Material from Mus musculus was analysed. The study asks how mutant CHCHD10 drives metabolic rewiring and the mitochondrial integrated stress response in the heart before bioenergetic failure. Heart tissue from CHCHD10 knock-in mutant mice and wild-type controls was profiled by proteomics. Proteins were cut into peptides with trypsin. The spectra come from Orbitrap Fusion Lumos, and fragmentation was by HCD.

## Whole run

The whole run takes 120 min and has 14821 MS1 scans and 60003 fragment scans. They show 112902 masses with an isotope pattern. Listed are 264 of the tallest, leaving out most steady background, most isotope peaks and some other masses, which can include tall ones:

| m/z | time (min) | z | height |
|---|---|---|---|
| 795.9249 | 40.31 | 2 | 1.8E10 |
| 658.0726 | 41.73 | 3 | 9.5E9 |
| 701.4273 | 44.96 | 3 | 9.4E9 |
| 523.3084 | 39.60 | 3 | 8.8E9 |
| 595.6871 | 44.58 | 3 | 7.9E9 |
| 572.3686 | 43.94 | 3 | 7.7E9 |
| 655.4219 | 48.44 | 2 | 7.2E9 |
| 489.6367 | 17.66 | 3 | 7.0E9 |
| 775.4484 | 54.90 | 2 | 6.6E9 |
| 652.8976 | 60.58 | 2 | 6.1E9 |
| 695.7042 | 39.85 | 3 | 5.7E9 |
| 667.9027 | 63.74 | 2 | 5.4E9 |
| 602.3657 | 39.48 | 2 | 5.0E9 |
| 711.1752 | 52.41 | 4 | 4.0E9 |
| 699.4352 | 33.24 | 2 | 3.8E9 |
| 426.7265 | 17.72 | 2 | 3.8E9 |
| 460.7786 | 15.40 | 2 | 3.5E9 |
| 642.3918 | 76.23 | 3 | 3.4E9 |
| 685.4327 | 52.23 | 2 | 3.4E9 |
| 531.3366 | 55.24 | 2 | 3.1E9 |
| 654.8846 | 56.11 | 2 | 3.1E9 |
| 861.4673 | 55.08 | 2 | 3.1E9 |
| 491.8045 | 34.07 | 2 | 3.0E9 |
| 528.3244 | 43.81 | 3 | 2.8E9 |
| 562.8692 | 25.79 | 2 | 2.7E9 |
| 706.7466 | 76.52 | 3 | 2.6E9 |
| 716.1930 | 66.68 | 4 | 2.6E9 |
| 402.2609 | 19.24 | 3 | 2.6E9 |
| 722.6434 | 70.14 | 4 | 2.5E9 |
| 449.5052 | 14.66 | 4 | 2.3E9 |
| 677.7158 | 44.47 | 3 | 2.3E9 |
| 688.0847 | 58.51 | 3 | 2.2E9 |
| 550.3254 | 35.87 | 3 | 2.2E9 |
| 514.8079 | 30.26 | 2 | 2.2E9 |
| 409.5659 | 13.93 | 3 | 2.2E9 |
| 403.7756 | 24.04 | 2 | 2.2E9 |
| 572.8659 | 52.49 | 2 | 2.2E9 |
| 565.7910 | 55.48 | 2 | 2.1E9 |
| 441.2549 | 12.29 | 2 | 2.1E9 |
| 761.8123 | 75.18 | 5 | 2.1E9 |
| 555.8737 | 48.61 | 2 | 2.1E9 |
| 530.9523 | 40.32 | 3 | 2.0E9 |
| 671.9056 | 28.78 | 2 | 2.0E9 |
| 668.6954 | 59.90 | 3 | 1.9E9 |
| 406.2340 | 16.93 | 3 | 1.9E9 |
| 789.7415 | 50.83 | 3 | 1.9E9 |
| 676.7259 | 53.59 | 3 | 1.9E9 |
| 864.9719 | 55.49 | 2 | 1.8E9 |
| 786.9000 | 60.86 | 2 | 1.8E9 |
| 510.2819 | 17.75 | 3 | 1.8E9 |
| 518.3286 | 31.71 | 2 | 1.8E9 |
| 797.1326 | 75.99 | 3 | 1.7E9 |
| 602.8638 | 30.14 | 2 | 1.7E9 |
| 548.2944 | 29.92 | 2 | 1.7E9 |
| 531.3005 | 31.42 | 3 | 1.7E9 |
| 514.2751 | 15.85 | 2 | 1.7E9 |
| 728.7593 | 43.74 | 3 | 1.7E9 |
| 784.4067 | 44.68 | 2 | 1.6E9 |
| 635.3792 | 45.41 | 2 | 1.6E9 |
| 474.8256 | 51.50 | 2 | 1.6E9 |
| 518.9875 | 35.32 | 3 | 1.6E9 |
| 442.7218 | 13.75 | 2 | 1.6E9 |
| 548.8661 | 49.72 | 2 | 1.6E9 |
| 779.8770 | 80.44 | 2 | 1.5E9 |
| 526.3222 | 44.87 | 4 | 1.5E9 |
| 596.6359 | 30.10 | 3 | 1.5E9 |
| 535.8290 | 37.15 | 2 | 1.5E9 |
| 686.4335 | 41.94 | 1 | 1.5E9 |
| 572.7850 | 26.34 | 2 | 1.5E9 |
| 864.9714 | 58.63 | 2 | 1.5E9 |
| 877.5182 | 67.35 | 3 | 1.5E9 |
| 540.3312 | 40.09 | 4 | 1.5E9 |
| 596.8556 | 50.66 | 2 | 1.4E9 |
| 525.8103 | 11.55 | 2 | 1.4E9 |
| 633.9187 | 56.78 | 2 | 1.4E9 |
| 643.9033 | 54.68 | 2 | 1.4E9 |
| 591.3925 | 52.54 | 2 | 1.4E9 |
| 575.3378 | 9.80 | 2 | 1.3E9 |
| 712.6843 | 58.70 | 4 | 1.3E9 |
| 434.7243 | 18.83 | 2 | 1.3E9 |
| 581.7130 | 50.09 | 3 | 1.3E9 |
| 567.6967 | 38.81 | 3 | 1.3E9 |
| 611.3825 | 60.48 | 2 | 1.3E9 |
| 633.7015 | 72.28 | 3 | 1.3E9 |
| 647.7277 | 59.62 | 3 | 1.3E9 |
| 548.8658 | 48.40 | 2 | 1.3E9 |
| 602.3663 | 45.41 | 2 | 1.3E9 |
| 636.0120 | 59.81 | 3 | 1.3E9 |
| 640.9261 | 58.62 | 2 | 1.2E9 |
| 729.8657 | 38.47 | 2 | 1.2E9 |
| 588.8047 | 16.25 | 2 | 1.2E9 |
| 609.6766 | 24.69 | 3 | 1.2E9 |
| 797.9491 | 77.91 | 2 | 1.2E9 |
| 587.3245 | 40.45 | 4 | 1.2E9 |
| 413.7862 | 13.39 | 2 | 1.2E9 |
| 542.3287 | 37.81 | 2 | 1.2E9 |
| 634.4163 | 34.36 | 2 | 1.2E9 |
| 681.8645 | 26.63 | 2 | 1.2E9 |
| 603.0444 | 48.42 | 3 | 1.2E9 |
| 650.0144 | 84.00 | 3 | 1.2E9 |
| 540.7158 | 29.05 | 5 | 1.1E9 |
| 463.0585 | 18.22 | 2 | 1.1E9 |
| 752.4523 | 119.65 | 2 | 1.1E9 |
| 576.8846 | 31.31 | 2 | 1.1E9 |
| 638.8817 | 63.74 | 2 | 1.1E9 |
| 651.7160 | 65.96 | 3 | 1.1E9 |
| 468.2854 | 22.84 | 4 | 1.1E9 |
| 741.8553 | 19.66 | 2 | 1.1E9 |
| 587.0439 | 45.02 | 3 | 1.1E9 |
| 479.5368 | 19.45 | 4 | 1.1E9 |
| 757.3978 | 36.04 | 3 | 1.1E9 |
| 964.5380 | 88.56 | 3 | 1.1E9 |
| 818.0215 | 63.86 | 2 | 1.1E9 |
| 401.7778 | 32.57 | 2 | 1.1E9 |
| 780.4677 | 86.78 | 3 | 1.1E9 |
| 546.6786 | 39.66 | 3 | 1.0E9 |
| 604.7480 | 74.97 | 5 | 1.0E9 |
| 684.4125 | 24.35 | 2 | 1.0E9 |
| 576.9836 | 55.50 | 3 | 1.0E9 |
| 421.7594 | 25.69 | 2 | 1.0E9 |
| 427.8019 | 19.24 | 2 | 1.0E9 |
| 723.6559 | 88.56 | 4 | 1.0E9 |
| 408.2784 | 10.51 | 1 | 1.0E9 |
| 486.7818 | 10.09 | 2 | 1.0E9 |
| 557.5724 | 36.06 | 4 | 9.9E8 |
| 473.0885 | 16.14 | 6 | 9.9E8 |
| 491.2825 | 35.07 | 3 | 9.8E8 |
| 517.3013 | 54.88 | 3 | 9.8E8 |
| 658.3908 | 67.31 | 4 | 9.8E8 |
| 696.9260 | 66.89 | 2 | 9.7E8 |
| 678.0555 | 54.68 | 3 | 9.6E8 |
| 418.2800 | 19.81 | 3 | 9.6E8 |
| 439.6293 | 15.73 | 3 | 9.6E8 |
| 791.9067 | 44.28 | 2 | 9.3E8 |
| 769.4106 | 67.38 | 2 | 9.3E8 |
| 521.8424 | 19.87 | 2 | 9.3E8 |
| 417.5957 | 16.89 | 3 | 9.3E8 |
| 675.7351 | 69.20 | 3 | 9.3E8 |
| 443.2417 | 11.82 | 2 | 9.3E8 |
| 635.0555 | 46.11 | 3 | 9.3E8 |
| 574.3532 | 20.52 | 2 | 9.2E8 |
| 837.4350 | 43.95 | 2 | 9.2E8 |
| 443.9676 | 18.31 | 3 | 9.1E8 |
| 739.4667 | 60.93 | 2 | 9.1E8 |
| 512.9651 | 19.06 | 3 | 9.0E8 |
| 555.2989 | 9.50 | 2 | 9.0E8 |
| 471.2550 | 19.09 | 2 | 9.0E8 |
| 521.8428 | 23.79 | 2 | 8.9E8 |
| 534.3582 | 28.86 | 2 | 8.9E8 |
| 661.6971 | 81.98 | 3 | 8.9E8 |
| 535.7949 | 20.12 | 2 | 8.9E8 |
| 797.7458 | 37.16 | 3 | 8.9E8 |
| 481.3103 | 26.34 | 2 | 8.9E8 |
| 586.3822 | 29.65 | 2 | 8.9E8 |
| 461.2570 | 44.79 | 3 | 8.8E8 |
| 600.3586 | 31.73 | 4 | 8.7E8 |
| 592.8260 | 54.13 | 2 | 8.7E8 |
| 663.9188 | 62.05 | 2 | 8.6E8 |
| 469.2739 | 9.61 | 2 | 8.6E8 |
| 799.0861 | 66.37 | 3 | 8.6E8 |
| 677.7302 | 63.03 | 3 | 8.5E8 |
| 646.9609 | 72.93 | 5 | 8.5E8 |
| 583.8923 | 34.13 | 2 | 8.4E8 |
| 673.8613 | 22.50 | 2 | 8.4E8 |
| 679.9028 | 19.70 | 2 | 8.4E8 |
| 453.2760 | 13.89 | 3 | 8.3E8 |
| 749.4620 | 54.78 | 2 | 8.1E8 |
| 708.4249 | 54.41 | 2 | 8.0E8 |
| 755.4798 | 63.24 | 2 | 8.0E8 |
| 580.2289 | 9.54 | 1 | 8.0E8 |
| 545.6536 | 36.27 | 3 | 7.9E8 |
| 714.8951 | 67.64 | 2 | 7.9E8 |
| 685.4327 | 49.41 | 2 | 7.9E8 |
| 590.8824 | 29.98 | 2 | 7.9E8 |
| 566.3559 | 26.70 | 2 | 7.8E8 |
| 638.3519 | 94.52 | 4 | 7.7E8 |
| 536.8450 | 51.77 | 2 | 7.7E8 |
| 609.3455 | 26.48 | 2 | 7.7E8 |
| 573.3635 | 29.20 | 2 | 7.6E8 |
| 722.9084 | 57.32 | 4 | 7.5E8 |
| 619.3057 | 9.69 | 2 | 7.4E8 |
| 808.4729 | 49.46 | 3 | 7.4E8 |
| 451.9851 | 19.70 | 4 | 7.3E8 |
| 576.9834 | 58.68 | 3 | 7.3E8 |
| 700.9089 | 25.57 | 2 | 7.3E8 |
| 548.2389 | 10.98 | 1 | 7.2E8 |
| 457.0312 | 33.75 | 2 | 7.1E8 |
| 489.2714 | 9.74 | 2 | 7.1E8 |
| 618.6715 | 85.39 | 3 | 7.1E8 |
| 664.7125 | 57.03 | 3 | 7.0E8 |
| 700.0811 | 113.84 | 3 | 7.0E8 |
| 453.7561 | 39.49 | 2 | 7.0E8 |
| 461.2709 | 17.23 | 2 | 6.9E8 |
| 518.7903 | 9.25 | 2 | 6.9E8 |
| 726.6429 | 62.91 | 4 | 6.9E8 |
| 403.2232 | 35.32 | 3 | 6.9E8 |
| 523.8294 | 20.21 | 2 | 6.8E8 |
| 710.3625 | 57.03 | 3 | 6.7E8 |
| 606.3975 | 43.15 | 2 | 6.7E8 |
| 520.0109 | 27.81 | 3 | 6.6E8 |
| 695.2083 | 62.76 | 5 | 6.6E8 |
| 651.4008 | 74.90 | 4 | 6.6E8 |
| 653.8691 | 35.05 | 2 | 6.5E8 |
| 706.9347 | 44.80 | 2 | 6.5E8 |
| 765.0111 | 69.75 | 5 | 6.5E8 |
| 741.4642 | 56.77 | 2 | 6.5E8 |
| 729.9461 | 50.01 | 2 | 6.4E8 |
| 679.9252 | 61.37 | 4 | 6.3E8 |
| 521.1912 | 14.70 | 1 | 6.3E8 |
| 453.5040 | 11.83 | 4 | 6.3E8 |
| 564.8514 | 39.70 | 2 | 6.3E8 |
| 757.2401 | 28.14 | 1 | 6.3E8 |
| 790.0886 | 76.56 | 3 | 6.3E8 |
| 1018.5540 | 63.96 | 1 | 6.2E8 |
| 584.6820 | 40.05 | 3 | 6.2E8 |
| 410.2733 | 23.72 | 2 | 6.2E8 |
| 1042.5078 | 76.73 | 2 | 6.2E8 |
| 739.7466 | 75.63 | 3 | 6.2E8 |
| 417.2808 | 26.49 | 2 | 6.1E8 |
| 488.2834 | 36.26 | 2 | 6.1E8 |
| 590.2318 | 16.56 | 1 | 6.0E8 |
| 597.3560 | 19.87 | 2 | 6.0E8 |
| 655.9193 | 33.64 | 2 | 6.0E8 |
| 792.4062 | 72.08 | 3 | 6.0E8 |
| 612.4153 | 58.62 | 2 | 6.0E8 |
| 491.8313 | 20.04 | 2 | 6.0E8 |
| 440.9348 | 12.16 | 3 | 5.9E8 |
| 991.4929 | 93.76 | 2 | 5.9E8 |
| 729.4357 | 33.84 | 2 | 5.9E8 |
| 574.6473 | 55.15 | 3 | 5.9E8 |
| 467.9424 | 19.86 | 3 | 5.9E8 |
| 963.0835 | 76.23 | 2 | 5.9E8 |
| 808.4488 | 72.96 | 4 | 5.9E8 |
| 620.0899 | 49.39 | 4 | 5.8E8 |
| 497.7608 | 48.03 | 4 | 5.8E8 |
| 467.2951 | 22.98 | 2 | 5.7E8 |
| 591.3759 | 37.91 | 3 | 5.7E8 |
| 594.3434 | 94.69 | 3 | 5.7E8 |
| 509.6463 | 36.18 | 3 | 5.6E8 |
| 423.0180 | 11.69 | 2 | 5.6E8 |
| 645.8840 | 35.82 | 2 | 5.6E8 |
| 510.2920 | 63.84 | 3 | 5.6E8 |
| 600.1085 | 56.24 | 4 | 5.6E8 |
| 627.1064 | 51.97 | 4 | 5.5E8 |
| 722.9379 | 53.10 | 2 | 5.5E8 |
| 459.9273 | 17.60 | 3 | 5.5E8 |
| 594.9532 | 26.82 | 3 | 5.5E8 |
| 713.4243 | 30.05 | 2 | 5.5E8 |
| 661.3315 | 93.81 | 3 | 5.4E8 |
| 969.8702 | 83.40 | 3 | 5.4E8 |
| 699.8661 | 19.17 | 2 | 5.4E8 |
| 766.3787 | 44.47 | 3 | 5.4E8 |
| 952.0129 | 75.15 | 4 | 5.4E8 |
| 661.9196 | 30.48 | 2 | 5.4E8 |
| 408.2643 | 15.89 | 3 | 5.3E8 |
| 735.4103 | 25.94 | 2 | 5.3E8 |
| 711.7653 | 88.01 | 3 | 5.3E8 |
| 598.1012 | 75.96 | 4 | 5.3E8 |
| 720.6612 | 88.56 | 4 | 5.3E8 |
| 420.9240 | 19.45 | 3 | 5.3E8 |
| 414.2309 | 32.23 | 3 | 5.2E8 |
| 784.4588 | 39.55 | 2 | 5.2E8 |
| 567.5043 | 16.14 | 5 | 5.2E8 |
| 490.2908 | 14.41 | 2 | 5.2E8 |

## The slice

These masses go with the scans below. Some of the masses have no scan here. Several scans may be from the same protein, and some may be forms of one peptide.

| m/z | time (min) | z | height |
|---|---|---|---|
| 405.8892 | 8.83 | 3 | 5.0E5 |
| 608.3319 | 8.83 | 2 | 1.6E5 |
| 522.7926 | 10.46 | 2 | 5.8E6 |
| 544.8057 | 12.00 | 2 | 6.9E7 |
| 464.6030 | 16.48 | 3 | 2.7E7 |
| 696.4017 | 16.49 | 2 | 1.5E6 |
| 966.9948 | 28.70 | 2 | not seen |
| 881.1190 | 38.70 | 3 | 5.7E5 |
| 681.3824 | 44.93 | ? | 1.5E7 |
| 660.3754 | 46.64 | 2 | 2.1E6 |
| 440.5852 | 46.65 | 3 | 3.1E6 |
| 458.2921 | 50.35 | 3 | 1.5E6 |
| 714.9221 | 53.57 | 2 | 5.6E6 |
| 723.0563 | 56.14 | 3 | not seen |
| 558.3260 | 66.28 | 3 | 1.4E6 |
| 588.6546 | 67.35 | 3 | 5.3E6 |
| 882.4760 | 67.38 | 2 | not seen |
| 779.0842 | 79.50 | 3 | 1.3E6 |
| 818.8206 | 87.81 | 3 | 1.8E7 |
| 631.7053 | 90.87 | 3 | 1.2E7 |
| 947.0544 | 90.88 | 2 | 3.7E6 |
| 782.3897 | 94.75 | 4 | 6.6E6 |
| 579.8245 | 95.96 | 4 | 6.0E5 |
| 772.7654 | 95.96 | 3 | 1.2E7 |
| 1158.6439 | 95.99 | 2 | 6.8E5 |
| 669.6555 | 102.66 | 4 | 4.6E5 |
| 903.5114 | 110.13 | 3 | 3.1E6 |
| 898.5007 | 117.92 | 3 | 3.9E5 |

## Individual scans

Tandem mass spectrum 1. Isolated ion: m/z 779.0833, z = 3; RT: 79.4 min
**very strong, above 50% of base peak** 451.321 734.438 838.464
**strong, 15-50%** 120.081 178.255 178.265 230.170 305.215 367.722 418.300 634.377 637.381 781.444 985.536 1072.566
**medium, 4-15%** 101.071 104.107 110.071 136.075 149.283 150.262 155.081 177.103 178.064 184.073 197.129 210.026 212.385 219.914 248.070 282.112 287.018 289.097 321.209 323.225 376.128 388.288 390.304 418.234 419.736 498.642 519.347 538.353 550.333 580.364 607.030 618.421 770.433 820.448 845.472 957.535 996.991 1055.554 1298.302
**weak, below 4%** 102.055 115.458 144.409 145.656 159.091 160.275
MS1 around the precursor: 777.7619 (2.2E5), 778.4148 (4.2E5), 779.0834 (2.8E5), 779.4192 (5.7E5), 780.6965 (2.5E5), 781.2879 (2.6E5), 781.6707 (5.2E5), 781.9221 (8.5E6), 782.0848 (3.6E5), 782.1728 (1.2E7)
Peaks accounted for: 451.321 y1; 580.364 y2; 637.381 y3; 734.438 y4; 367.722 y4++; 418.300 b1; 519.347 b2; 634.377 b3; 781.444 b4; 838.464 b5; 985.536 b6; 1072.566 b7; 845.472 y5-NH3; 820.448 b5-H2O; 390.304 a1; 957.535 a6; 155.081 int. PG; 248.070 int. SC(+57.02); 289.097 int. C(+57.02)Q; 376.128 int. SC(+57.02)Q; 101.071 immonium Q; 102.055 immonium E; 120.081 immonium F; 305.215 whole tag
Putative IDs:
  (+304.21)-LTDFGFSC(+57.02)QLQPGEK(+304.21): very strong
Protein: Phosphorylase b kinase gamma catalytic chain, skeletal muscle/heart isoform (Phkg1, P07934)

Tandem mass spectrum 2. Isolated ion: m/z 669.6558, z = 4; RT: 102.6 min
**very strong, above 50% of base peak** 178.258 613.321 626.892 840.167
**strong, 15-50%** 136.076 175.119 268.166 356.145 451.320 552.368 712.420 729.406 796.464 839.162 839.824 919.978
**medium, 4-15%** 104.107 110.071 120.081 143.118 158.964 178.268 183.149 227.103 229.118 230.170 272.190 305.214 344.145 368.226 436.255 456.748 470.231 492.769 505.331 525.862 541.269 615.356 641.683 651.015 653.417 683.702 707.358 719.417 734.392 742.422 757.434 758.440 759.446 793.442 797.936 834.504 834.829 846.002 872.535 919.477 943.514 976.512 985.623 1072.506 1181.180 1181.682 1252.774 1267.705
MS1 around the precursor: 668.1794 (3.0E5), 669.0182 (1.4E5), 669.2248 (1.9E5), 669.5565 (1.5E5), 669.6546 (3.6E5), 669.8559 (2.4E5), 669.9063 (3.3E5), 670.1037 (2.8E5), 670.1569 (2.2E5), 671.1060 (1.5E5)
Peaks accounted for: 175.119 y1; 272.190 y4++; 759.446 y6; 872.535 y7; 985.623 y8; 1252.774 y11; 626.892 y11++; 505.331 b2; 525.862 b4++; 712.420 b7++; 796.464 b9++; 846.002 b10++; 834.504 b17+++; 742.422 y6-NH3; 268.166 int. PAV; 305.214 whole tag
Putative IDs:
  (+304.21)-SLLK(+304.21)EEDPAVLISEVLRR: very strong
Protein: Mitochondrial fission regulator 1-like (Mtfr1l, Q9CWE0)

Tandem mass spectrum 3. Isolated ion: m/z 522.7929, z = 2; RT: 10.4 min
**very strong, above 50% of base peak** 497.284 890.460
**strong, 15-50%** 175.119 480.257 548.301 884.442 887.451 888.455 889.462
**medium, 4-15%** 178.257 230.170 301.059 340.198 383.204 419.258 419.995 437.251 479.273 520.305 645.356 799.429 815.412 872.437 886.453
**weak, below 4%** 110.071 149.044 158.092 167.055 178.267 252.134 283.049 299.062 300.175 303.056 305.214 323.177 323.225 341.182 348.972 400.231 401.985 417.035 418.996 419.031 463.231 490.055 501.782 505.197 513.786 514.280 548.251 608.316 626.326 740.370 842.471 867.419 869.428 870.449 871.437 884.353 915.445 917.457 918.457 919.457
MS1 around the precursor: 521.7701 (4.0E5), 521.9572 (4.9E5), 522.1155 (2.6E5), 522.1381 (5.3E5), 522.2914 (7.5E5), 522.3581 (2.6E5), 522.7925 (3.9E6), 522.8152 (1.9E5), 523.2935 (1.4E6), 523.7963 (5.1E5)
Peaks accounted for: no assignments
Putative IDs: unidentified

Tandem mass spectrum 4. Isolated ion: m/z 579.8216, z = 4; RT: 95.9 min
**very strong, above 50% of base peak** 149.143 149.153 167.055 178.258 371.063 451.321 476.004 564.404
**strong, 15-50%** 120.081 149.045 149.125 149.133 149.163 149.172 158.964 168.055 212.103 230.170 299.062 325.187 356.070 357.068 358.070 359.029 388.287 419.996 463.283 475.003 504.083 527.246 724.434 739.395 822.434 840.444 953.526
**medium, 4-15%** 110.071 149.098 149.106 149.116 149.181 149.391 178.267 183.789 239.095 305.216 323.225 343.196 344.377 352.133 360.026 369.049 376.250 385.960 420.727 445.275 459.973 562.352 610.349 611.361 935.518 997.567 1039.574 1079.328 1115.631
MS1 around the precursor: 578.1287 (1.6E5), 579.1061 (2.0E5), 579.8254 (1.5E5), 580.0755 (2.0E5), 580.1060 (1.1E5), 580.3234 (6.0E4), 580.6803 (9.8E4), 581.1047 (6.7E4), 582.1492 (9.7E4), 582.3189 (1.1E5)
Peaks accounted for: 451.321 y1; 564.404 y2; 724.434 y3; 1039.574 y6; 376.250 b1; 463.283 b2; 610.349 b3; 739.395 b4; 840.444 b5; 953.526 b6; 445.275 b2-H2O; 822.434 b5-H2O; 935.518 b6-H2O; 325.187 int. LPN; 527.246 int. PNISD; 120.081 immonium F; 305.216 whole tag
Putative IDs:
  (+304.21)-ASFETLPNISDLC(+57.02)LK(+304.21): strong
Protein: Mitochondrial fission regulator 1-like (Mtfr1l, Q9CWE0)

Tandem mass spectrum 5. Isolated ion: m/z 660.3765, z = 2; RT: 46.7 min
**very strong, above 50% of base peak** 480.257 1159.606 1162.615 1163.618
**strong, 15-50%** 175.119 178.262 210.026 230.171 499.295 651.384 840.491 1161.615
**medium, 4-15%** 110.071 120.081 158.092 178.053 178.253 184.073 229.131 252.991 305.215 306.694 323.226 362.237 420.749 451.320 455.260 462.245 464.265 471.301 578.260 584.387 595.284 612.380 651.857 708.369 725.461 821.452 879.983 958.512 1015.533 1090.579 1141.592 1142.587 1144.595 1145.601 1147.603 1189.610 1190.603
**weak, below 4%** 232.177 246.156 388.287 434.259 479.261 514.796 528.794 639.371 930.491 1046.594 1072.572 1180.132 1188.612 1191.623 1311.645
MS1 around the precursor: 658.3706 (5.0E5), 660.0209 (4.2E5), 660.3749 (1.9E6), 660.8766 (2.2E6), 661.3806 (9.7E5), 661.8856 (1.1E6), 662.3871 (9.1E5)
Peaks accounted for: 175.119 y1; 246.156 y2; 480.257 y4; 595.284 y5; 708.369 y6; 821.452 y7; 958.512 y8; 362.237 b1; 499.295 b2; 612.380 b3; 725.461 b4; 840.491 b5; 420.749 b5++; 464.265 b6++; 158.092 y1-NH3; 229.131 y2-NH3; 462.245 y4-H2O; 578.260 y5-NH3; 455.260 b6-H2O++; 528.794 b7-H2O++; 471.301 a2; 584.387 a3; 651.857 p-NH3++; 479.261 int. HLLD; 110.071 immonium H; 120.081 immonium F; 305.215 whole tag
Putative IDs:
  (+304.21)-GHLLDSFAR: very strong
Protein: Xaa-Pro aminopeptidase 1 (Xpnpep1, Q6P1B1)

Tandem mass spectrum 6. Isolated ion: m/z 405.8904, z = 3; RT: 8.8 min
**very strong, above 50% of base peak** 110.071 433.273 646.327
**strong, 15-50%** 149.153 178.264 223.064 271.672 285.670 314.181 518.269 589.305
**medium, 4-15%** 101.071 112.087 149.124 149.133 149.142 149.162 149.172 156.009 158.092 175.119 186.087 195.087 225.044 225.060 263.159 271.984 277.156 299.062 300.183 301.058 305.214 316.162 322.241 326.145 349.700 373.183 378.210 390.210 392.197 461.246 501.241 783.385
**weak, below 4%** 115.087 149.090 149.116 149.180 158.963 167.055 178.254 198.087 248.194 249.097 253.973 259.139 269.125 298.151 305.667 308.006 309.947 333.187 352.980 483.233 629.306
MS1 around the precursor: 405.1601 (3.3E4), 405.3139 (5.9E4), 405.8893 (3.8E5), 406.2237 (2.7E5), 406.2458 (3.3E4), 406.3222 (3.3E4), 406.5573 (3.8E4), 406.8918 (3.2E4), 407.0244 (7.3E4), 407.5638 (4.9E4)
Peaks accounted for: 175.119 y1; 333.187 y3; 390.210 y4; 461.246 y5; 518.269 y6; 589.305 y7; 646.327 y8; 783.385 y9; 392.197 y9++; 433.273 b1; 285.670 b2++; 314.181 b3++; 349.700 b4++; 378.210 b5++; 158.092 y1-NH3; 259.139 y2-NH3; 316.162 y3-NH3; 373.183 y4-NH3; 501.241 y6-NH3; 629.306 y8-NH3; 277.156 b2-NH3++; 305.667 b3-NH3++; 186.087 int. GAG; 195.087 int. HG; 101.071 immonium Q; 110.071 immonium H; 112.087 immonium R-NH3; 305.214 whole tag
Putative IDs:
  (+304.21)-QHGAGAGGTR: very strong
Protein: 5-aminolevulinate synthase, non-specific, mitochondrial (Alas1, Q8VC19)

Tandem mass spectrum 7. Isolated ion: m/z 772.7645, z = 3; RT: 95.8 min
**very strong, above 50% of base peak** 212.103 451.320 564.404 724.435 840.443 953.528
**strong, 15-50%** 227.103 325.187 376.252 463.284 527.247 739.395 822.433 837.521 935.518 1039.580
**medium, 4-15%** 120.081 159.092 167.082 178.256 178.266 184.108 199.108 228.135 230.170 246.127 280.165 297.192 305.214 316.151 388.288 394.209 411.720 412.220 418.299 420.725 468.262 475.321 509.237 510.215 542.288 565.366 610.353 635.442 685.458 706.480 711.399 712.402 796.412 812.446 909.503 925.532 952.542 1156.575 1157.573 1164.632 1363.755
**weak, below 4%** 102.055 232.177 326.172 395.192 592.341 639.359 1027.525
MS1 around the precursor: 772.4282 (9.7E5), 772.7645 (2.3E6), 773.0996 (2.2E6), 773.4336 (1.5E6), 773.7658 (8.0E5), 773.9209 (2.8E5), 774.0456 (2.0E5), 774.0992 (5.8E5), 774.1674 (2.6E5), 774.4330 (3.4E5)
The same neutral mass as scan 4, in a different charge state and at about the same time. Recurring here: that scan's b3, b4, b5, b6, y1, y2, y3 and y6.
Peaks accounted for: 451.320 y1; 564.404 y2; 724.435 y3; 837.521 y4; 952.542 y5; 1039.580 y6; 1363.755 y9; 376.252 b1; 463.284 b2; 610.353 b3; 739.395 b4; 840.443 b5; 953.528 b6; 1164.632 b8; 468.262 y5-NH3++; 592.341 b3-H2O; 822.433 b5-H2O; 935.518 b6-H2O; 711.399 a4; 812.446 a5; 925.532 a6; 184.108 int. PN-CO; 212.103 int. PN; 228.135 int. NI; 316.151 int. ISD; 325.187 int. LPN; 412.220 int. PNIS; 527.247 int. PNISD; 102.055 immonium E; 120.081 immonium F; 305.214 whole tag
Putative IDs:
  (+304.21)-ASFETLPNISDLC(+57.02)LK(+304.21): very strong
Protein: Mitochondrial fission regulator 1-like (Mtfr1l, Q9CWE0)

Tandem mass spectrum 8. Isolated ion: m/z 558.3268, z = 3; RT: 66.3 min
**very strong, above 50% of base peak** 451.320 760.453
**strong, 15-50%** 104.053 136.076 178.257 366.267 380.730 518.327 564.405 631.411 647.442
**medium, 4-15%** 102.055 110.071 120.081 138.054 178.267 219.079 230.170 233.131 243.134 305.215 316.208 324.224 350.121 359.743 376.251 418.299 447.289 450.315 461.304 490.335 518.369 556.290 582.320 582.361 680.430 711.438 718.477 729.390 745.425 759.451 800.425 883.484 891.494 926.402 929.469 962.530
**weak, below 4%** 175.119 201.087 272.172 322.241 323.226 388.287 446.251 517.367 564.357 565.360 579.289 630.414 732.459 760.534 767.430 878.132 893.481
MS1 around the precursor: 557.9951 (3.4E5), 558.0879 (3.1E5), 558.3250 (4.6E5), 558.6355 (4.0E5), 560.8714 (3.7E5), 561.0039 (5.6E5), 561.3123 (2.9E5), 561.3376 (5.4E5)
Peaks accounted for: 451.320 y1; 564.405 y2; 711.438 y3; 376.251 b1; 447.289 b2; 518.327 b3; 631.411 b4; 760.453 b5; 891.494 b6; 962.530 b7; 647.442 y3-CH4SO; 718.477 y4-CH4SO; 490.335 a3; 732.459 a5; 219.079 int. AM(+15.99); 243.134 int. LE; 350.121 int. MAM(+15.99); 102.055 immonium E; 104.053 immonium M; 305.215 whole tag
Putative IDs:
  (+304.21)-AAALEMAM(+15.99)IK(+304.21): very strong
Protein: a variant or close relative of Acyl-CoA dehydrogenase family member 10 (Acad10, Q8K370)

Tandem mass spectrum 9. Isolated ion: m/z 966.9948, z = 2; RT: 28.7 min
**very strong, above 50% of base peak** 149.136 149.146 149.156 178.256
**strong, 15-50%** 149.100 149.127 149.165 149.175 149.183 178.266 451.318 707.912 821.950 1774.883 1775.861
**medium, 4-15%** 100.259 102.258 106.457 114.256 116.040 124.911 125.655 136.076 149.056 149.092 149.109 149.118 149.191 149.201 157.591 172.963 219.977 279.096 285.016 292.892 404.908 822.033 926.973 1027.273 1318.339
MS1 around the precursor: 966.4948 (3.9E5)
Peaks accounted for: no assignments
Putative IDs: none found

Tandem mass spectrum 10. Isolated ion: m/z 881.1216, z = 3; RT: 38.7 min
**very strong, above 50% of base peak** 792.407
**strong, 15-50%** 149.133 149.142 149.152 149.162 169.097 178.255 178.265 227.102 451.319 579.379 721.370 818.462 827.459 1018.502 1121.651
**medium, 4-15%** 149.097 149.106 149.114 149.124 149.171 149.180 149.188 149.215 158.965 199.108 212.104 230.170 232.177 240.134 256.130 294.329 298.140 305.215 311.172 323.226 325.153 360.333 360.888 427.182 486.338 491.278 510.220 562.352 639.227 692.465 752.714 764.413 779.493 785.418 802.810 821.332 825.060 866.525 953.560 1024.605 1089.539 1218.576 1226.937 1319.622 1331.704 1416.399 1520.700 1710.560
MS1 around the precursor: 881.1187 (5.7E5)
Peaks accounted for: 451.319 y1; 579.379 y2; 692.465 y3; 779.493 y4; 866.525 y5; 953.560 y6; 1024.605 y7; 1121.651 y8; 491.278 b2; 721.370 b4; 792.407 b5; 1018.502 b7; 1089.539 b8; 1218.576 b9; 1319.622 b10; 1520.700 b12; 562.352 y2-NH3; 764.413 a5; 169.097 int. AP; 199.108 int. PE-CO; 212.104 int. NP; 227.102 int. PE; 256.130 int. PAS; 298.140 int. EAP; 427.182 int. EAPE; 305.215 whole tag
Putative IDs:
  (+304.21)-GETEAPEAETSNPASSSLQK(+304.21): very strong
Protein: Rab-interacting lysosomal protein (Rilp, Q5ND29)

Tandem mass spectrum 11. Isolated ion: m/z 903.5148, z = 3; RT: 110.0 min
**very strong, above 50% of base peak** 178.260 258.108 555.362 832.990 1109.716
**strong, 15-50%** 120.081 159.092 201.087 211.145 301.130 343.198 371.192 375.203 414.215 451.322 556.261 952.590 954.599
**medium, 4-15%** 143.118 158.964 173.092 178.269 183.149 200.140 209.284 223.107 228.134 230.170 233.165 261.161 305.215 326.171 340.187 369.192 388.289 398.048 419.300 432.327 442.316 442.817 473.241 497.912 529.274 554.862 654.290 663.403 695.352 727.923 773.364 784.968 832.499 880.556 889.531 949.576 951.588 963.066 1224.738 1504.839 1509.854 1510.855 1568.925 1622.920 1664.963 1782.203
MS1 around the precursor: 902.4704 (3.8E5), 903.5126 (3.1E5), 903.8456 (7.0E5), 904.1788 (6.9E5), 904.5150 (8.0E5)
Peaks accounted for: 451.322 y1; 442.316 y2++; 1109.716 y4; 555.362 y4++; 1224.738 y5; 663.403 y6++; 727.923 y7++; 1664.963 y9; 832.990 y9++; 889.531 y10++; 963.066 y11++; 201.087 b2; 258.108 b3; 371.192 b4; 654.290 b6-NH3; 173.092 a2; 343.198 a4; 183.149 int. LP-CO; 200.140 int. NL-CO; 211.145 int. LP; 228.134 int. NL; 233.165 int. LF-CO; 261.161 int. LF; 301.130 int. WN; 340.187 int. PLE; 375.203 int. NLF; 414.215 int. LWN; 556.261 int. PLETD; 120.081 immonium F; 159.092 immonium W; 305.215 whole tag; 442.817 y2++ M+1
Putative IDs:
  AEGLWNLFLPLETDPEK(+304.21)K(+304.21): very strong
Protein: Acyl-CoA dehydrogenase family member 10 (Acad10, Q8K370)

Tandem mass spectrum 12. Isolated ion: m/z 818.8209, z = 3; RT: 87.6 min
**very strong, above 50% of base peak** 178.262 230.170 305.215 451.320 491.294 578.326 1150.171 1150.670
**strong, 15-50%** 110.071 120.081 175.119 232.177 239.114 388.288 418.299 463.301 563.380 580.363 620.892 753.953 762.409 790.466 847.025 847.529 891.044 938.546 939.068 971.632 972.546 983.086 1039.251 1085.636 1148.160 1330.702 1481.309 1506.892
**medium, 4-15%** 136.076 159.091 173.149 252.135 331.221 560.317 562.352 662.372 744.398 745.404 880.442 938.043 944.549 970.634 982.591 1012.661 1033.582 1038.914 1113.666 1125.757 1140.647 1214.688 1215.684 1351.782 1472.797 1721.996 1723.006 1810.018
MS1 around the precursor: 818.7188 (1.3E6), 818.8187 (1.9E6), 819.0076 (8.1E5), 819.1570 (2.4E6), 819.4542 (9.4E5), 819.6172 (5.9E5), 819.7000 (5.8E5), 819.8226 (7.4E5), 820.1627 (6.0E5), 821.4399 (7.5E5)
Peaks accounted for: 451.320 y1; 580.363 y2; 1012.661 y3; 1125.757 y4; 563.380 y4++; 620.892 y5++; 847.025 y9++; 939.068 y11++; 982.591 y12++; 491.294 b1; 578.326 b2; 762.409 b4; 972.546 b6; 1085.636 b7; 1214.688 b8; 938.043 b11++; 562.352 y2-H2O; 560.317 b2-H2O; 744.398 b4-H2O; 463.301 a1; 944.549 a6; 790.466 int. EDLK(+304.21); 159.091 immonium W; 305.215 whole tag; 938.546 b11++ M+1; 1215.684 b8 M+1
Putative IDs:
  (+304.21)-WSPSPLIEDLK(+304.21)EK(+304.21): very strong
Protein: Acyl-CoA dehydrogenase family member 10 (Acad10, Q8K370)

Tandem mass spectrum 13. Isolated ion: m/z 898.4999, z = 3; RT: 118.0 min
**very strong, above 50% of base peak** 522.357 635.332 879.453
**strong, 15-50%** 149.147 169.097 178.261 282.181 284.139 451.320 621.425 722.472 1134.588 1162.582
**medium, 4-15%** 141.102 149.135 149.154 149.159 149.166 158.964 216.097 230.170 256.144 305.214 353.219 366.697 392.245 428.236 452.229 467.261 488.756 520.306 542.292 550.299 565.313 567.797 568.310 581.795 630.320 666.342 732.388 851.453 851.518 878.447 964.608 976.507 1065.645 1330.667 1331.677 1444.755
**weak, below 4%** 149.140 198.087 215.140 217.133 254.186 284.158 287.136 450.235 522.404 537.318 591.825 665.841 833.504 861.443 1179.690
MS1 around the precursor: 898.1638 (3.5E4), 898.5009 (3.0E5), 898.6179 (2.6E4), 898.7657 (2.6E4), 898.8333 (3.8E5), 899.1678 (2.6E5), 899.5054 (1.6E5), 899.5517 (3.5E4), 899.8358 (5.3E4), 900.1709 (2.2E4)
Peaks accounted for: 451.320 y1; 522.357 y2; 621.425 y3; 722.472 y4; 851.518 y5; 964.608 y6; 1065.645 y7; 1179.690 y8; 392.245 b1; 520.306 b2; 635.332 b3; 732.388 b4; 879.453 b5; 976.507 b6; 1162.582 b7; 1330.667 b9; 833.504 y5-H2O; 861.443 b5-H2O; 851.453 a5; 1134.588 a7; 141.102 int. PA-CO; 169.097 int. PA; 198.087 int. NT-H2O; 215.140 int. TL; 216.097 int. NT; 256.144 int. PW-CO; 282.181 int. PAL; 284.139 int. PW; 287.136 int. ANT; 353.219 int. PALA; 452.229 int. PWPA; 467.261 int. PALAN; 565.313 int. PWPAL; 568.310 int. PALANT; 305.214 whole tag; 1331.677 b9 M+1
Putative IDs:
  (+304.21)-SQDPFPWPALANTLETVAK(+304.21): very strong
Protein: Glutathione hydrolase 5 proenzyme (Ggt5, Q9Z2A9)

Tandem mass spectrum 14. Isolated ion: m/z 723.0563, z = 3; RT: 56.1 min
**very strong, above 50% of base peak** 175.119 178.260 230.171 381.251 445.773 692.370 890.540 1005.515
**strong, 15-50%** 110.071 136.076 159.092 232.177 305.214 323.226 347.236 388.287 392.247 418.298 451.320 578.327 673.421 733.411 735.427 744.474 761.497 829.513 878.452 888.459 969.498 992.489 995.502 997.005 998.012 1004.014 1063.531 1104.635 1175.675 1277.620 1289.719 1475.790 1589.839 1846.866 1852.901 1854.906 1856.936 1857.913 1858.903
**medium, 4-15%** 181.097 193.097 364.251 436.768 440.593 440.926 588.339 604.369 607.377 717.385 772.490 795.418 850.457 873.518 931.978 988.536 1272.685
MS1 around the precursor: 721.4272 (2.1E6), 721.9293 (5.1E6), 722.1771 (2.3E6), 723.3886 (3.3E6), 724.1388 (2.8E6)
Peaks accounted for: 175.119 y1; 761.497 y4; 381.251 y4++; 890.540 y5; 445.773 y5++; 1104.635 y7; 1175.675 y8; 588.339 y8++; 1289.719 y9; 1475.790 y10; 1589.839 y11; 795.418 y11++; 888.459 y12++; 392.247 b1; 578.327 b2; 692.370 b3; 878.452 b4; 992.489 b5; 1063.531 b6; 1277.620 b8; 744.474 y4-NH3; 873.518 y5-NH3; 436.768 y5-H2O++; 988.536 y6-NH3; 1272.685 y9-NH3; 364.251 a1; 850.457 a4; 717.385 p-NH3+++; 159.092 immonium W; 305.214 whole tag
Putative IDs:
  (+304.21)-SWNWNAVDEGPK(+304.21)R: very strong
Protein: Plasma alpha-L-fucosidase (Fuca2, Q99KR8)

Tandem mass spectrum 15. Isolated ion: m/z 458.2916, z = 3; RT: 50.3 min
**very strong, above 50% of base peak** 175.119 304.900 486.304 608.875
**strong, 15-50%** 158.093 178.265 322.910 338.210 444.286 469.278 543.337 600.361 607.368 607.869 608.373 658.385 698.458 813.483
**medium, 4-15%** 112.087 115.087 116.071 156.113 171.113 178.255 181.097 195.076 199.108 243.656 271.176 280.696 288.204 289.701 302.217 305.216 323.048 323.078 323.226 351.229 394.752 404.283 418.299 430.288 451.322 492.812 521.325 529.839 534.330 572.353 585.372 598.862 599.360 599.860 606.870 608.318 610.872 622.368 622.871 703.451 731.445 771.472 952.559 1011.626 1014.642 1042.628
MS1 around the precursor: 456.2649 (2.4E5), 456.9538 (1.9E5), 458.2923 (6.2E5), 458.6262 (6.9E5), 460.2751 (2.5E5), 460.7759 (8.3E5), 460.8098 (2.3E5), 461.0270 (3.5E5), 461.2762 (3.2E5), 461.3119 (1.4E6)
Peaks accounted for: 175.119 y1; 288.204 y2; 486.304 y4; 243.656 y4++; 585.372 y5; 698.458 y6; 813.483 y7; 404.283 b1; 280.696 b2++; 338.210 b3++; 394.752 b4++; 444.286 b5++; 492.812 b6++; 543.337 b7++; 158.093 y1-NH3; 271.176 y2-NH3; 469.278 y4-NH3; 952.559 y8-NH3; 658.385 b3-NH3; 771.472 b4-NH3; 534.330 b7-H2O++; 171.113 int. PT-CO; 181.097 int. PT-H2O; 199.108 int. PT; 112.087 immonium R-NH3; 305.216 whole tag
Putative IDs:
  (+304.21)-VRDIVPTLR: very strong
Protein: 2-hydroxyacyl-CoA lyase 2 (Ilvbl, Q8BU33)

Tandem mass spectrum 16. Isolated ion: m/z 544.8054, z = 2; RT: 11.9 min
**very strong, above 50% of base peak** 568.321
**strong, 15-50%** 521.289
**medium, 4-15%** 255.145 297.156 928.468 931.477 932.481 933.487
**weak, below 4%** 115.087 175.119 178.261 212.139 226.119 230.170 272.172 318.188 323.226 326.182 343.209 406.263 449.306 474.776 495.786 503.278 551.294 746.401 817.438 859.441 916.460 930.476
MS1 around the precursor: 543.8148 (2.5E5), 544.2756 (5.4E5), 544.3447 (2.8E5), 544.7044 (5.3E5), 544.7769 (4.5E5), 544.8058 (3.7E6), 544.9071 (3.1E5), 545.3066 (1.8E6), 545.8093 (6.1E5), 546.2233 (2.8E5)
Peaks accounted for: 175.119 y1; 272.172 y2; 343.209 y3; 568.321 y5; 406.263 b1; 521.289 b2; 746.401 b4; 817.438 b5; 255.145 y2-NH3; 326.182 y3-NH3; 551.294 y5-NH3; 503.278 b2-H2O; 226.119 int. PQ; 297.156 int. PQA
Putative IDs:
  (+304.21)-TDPQAPR: very strong
Protein: Acyl-CoA dehydrogenase family member 10 (Acad10, Q8K370)

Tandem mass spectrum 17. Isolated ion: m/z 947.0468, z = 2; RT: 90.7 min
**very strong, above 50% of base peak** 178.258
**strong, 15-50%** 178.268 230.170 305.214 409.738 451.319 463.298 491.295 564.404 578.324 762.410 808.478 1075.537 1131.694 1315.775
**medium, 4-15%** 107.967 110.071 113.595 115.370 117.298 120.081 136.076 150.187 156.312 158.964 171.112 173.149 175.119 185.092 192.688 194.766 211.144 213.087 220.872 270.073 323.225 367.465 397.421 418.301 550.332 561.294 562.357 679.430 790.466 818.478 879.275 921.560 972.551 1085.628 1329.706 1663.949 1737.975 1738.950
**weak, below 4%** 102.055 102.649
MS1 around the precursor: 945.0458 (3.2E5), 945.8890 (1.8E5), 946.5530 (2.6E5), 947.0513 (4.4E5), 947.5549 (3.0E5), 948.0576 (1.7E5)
Compared with scan 12, this peptide measures about 561.36 Da lighter. The peaks in common include scan 12's b1, b2, b4, b6, b7 and y1. Moved by the same mass: that scan's y4 to 564.404 (y2 here).
Peaks accounted for: 451.319 y1; 564.404 y2; 679.430 y3; 808.478 y4; 921.560 y5; 1131.694 y7; 1315.775 y9; 491.295 b1; 578.324 b2; 762.410 b4; 972.551 b6; 1085.628 b7; 1329.706 b9; 790.466 y4-H2O; 463.298 a1; 550.332 a2; 102.055 immonium E; 305.214 whole tag
Putative IDs:
  (+304.21)-WSPSPLIEDLK(+304.21): strong
Protein: Acyl-CoA dehydrogenase family member 10 (Acad10, Q8K370)

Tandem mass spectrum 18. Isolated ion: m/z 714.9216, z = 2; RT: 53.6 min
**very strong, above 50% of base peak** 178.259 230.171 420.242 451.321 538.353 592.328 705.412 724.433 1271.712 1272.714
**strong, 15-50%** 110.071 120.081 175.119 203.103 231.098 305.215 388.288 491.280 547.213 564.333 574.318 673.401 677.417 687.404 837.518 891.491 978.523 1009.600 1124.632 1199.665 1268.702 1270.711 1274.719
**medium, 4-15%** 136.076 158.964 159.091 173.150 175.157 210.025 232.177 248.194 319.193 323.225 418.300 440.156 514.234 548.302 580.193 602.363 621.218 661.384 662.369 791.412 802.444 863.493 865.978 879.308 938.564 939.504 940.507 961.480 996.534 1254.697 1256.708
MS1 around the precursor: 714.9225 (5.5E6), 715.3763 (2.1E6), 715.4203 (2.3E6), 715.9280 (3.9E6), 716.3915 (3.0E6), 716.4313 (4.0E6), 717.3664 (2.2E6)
Peaks accounted for: 451.321 y1; 538.353 y2; 724.433 y3; 837.518 y4; 938.564 y5; 1009.600 y6; 420.242 b1; 491.280 b2; 592.328 b3; 705.412 b4; 891.491 b5; 978.523 b6; 574.318 b3-H2O; 687.404 b4-H2O; 564.333 a3; 677.417 a4; 863.493 a5; 159.091 immonium W; 305.215 whole tag
Putative IDs:
  (+304.21)-DATIWSK(+304.21): very strong
Protein: Activator of 90 kDa heat shock protein ATPase homolog 2 (Ahsa2, Q8N9S3)

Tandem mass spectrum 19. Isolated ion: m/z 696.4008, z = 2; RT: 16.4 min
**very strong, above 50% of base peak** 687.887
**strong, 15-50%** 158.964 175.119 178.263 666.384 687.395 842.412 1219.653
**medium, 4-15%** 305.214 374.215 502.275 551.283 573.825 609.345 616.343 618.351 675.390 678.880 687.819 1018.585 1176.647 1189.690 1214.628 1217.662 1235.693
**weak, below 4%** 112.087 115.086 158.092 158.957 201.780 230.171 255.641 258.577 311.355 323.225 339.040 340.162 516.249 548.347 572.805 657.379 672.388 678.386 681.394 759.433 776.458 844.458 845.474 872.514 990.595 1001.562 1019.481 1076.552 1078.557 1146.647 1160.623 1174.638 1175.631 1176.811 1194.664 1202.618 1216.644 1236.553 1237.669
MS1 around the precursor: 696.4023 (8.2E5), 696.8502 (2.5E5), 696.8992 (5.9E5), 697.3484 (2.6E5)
Peaks accounted for: 175.119 y1; 374.215 y3; 616.343 y5; 844.458 y7; 548.347 b2; 776.458 b4; 1018.585 b6; 1146.647 b7; 573.825 b7++; 609.345 b8++; 158.092 y1-NH3; 759.433 b4-NH3; 872.514 b5-NH3; 1001.562 b6-NH3; 990.595 a6; 687.395 p-H2O++; 687.887 p-NH3++; 112.087 immonium R-NH3; 305.214 whole tag
Putative IDs:
  (+304.21)-SRVEIEQAR: strong
Protein: Acyl-CoA dehydrogenase family member 10 (Acad10, Q8K370)

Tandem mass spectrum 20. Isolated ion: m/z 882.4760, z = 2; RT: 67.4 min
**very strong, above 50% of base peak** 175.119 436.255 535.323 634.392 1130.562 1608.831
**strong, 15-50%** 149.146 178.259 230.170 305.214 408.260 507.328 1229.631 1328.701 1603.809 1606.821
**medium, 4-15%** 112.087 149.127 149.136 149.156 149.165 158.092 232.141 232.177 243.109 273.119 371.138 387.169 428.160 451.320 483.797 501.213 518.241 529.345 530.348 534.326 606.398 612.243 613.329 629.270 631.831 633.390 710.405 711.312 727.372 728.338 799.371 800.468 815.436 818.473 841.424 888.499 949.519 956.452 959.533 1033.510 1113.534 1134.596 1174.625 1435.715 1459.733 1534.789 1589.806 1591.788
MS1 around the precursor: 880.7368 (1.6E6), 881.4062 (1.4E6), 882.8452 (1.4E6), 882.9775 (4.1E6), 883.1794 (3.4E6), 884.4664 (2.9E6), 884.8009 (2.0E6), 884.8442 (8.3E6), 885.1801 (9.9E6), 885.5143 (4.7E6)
Peaks accounted for: 175.119 y1; 815.436 y7; 1033.510 y9; 1130.562 y10; 1229.631 y11; 1328.701 y12; 436.255 b1; 535.323 b2; 634.392 b3; 818.473 b5; 949.519 b6; 1134.596 b8; 158.092 y1-NH3; 273.119 y2-NH3; 613.329 y5-NH3; 727.372 y6-NH3; 1113.534 y10-NH3; 800.468 b5-H2O; 408.260 a1; 507.328 a2; 606.398 a3; 243.109 int. NQ; 387.169 int. PSMA; 501.213 int. PSMAN; 629.270 int. PSMANQ; 112.087 immonium R-NH3; 305.214 whole tag
Putative IDs:
  (+304.21)-MVVPSMANQVIDR: very strong
Protein: a variant or close relative of Acyl-CoA dehydrogenase family member 10 (Acad10, Q8K370)

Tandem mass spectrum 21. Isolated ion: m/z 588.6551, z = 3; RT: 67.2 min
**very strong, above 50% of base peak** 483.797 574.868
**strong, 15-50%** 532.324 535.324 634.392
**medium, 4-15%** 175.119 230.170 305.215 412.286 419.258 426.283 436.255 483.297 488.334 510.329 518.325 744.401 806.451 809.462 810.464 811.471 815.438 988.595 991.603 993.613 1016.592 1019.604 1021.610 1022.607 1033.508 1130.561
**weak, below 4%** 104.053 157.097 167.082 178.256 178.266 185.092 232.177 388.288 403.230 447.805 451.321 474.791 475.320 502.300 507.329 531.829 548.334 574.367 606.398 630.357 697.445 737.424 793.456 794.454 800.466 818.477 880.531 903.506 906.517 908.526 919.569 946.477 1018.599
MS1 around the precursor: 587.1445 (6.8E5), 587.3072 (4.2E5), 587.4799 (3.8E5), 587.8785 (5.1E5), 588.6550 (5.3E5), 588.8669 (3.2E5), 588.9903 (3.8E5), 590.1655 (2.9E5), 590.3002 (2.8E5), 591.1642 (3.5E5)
Same neutral mass as scan 20, at another charge and at about the same time. Recurring here: scan 20's b1, b2, b3, b5, y1, y7, y9 and y10.
Peaks accounted for: 175.119 y1; 403.230 y3; 502.300 y4; 630.357 y5; 744.401 y6; 815.438 y7; 946.477 y8; 1033.508 y9; 1130.561 y10; 436.255 b1; 535.324 b2; 634.392 b3; 818.477 b5; 800.466 b5-H2O; 507.329 a2; 606.398 a3; 104.053 immonium M; 305.215 whole tag
Putative IDs:
  (+304.21)-MVVPSMANQVIDR: very strong
Protein: a variant or close relative of Acyl-CoA dehydrogenase family member 10 (Acad10, Q8K370)

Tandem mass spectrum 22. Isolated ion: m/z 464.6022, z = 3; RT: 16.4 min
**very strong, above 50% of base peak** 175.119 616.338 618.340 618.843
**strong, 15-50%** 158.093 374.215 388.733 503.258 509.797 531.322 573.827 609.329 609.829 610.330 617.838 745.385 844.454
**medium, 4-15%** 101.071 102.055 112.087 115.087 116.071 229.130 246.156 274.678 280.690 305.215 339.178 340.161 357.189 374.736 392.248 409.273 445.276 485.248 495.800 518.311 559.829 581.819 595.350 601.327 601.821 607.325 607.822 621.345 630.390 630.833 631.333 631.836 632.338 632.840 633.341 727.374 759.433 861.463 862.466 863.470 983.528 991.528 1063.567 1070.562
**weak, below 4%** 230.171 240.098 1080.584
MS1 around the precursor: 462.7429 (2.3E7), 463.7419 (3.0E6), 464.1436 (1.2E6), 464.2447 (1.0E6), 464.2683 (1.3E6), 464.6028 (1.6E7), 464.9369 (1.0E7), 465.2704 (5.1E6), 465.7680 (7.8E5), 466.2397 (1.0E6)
Same neutral mass as scan 19, in a different charge state and at about the same time. The peaks in common include scan 19's b7++, y1, y3, y5 and y7.
Peaks accounted for: 175.119 y1; 246.156 y2; 374.215 y3; 503.258 y4; 616.338 y5; 745.385 y6; 844.454 y7; 392.248 b1; 274.678 b2++; 388.733 b4++; 445.276 b5++; 509.797 b6++; 573.827 b7++; 158.093 y1-NH3; 229.130 y2-NH3; 357.189 y3-NH3; 485.248 y4-H2O; 727.374 y6-H2O; 983.528 y8-NH3; 531.322 b2-NH3; 630.390 b3-NH3; 759.433 b4-NH3; 101.071 immonium Q; 102.055 immonium E; 112.087 immonium R-NH3; 305.215 whole tag
Putative IDs:
  (+304.21)-SRVEIEQAR: very strong
Protein: Acyl-CoA dehydrogenase family member 10 (Acad10, Q8K370)

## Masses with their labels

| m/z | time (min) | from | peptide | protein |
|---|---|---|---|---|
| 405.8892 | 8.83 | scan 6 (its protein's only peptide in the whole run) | (+304.21)-QHGAGAGGTR | Alas1 (rests on one peptide) |
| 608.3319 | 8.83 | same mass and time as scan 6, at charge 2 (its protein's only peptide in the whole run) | (+304.21)-QHGAGAGGTR | Alas1 (rests on one peptide) |
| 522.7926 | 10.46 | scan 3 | not assigned | - |
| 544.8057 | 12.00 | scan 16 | (+304.21)-TDPQAPR | Acad10 |
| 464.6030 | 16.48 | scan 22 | (+304.21)-SRVEIEQAR | Acad10 |
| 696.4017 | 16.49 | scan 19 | (+304.21)-SRVEIEQAR | Acad10 |
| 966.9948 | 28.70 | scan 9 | not assigned | - |
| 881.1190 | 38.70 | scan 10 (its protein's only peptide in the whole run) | (+304.21)-GETEAPEAETSNPASSSLQK(+304.21) | Rilp (rests on one peptide) |
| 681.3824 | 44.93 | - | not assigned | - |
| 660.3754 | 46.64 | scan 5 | (+304.21)-GHLLDSFAR | Xpnpep1 |
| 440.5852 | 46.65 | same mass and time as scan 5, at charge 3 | (+304.21)-GHLLDSFAR | Xpnpep1 |
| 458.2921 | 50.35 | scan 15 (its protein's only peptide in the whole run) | (+304.21)-VRDIVPTLR | Ilvbl (rests on one peptide) |
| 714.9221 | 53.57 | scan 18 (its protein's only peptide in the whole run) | (+304.21)-DATIWSK(+304.21) | Ahsa2 (rests on one peptide) |
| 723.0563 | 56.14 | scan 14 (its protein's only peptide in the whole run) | (+304.21)-SWNWNAVDEGPK(+304.21)R | Fuca2 (rests on one peptide) |
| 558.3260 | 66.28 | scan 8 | (+304.21)-AAALEMAM(+15.99)IK(+304.21) | a variant or close relative of Acad10 |
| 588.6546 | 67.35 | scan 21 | (+304.21)-MVVPSMANQVIDR | a variant or close relative of Acad10 |
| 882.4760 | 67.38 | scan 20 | (+304.21)-MVVPSMANQVIDR | a variant or close relative of Acad10 |
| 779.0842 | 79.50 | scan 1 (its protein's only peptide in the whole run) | (+304.21)-LTDFGFSC(+57.02)QLQPGEK(+304.21) | Phkg1 (rests on one peptide) |
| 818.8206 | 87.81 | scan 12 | (+304.21)-WSPSPLIEDLK(+304.21)EK(+304.21) | Acad10 |
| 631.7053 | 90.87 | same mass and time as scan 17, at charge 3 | (+304.21)-WSPSPLIEDLK(+304.21) | Acad10 |
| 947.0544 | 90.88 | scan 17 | (+304.21)-WSPSPLIEDLK(+304.21) | Acad10 |
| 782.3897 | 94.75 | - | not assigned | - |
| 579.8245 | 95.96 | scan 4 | (+304.21)-ASFETLPNISDLC(+57.02)LK(+304.21) | Mtfr1l |
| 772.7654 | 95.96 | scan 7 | (+304.21)-ASFETLPNISDLC(+57.02)LK(+304.21) | Mtfr1l |
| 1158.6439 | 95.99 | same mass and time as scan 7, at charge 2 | (+304.21)-ASFETLPNISDLC(+57.02)LK(+304.21) | Mtfr1l |
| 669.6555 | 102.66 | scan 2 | (+304.21)-SLLK(+304.21)EEDPAVLISEVLRR | Mtfr1l |
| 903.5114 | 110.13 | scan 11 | AEGLWNLFLPLETDPEK(+304.21)K(+304.21) | Acad10 |
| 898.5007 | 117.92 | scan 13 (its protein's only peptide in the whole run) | (+304.21)-SQDPFPWPALANTLETVAK(+304.21) | Ggt5 (rests on one peptide) |

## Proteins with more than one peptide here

- Scans 2, 4 and 7: 2 peptides of Mitochondrial fission regulator 1-like (Mtfr1l, Q9CWE0). These scans cover residues 37-51 and 258-275 of its 289 residues.
- Scans 8, 11, 12, 16, 17, 19, 20, 21 and 22: 7 peptides of Acyl-CoA dehydrogenase family member 10 (Acad10, Q8K370) or of its close relatives.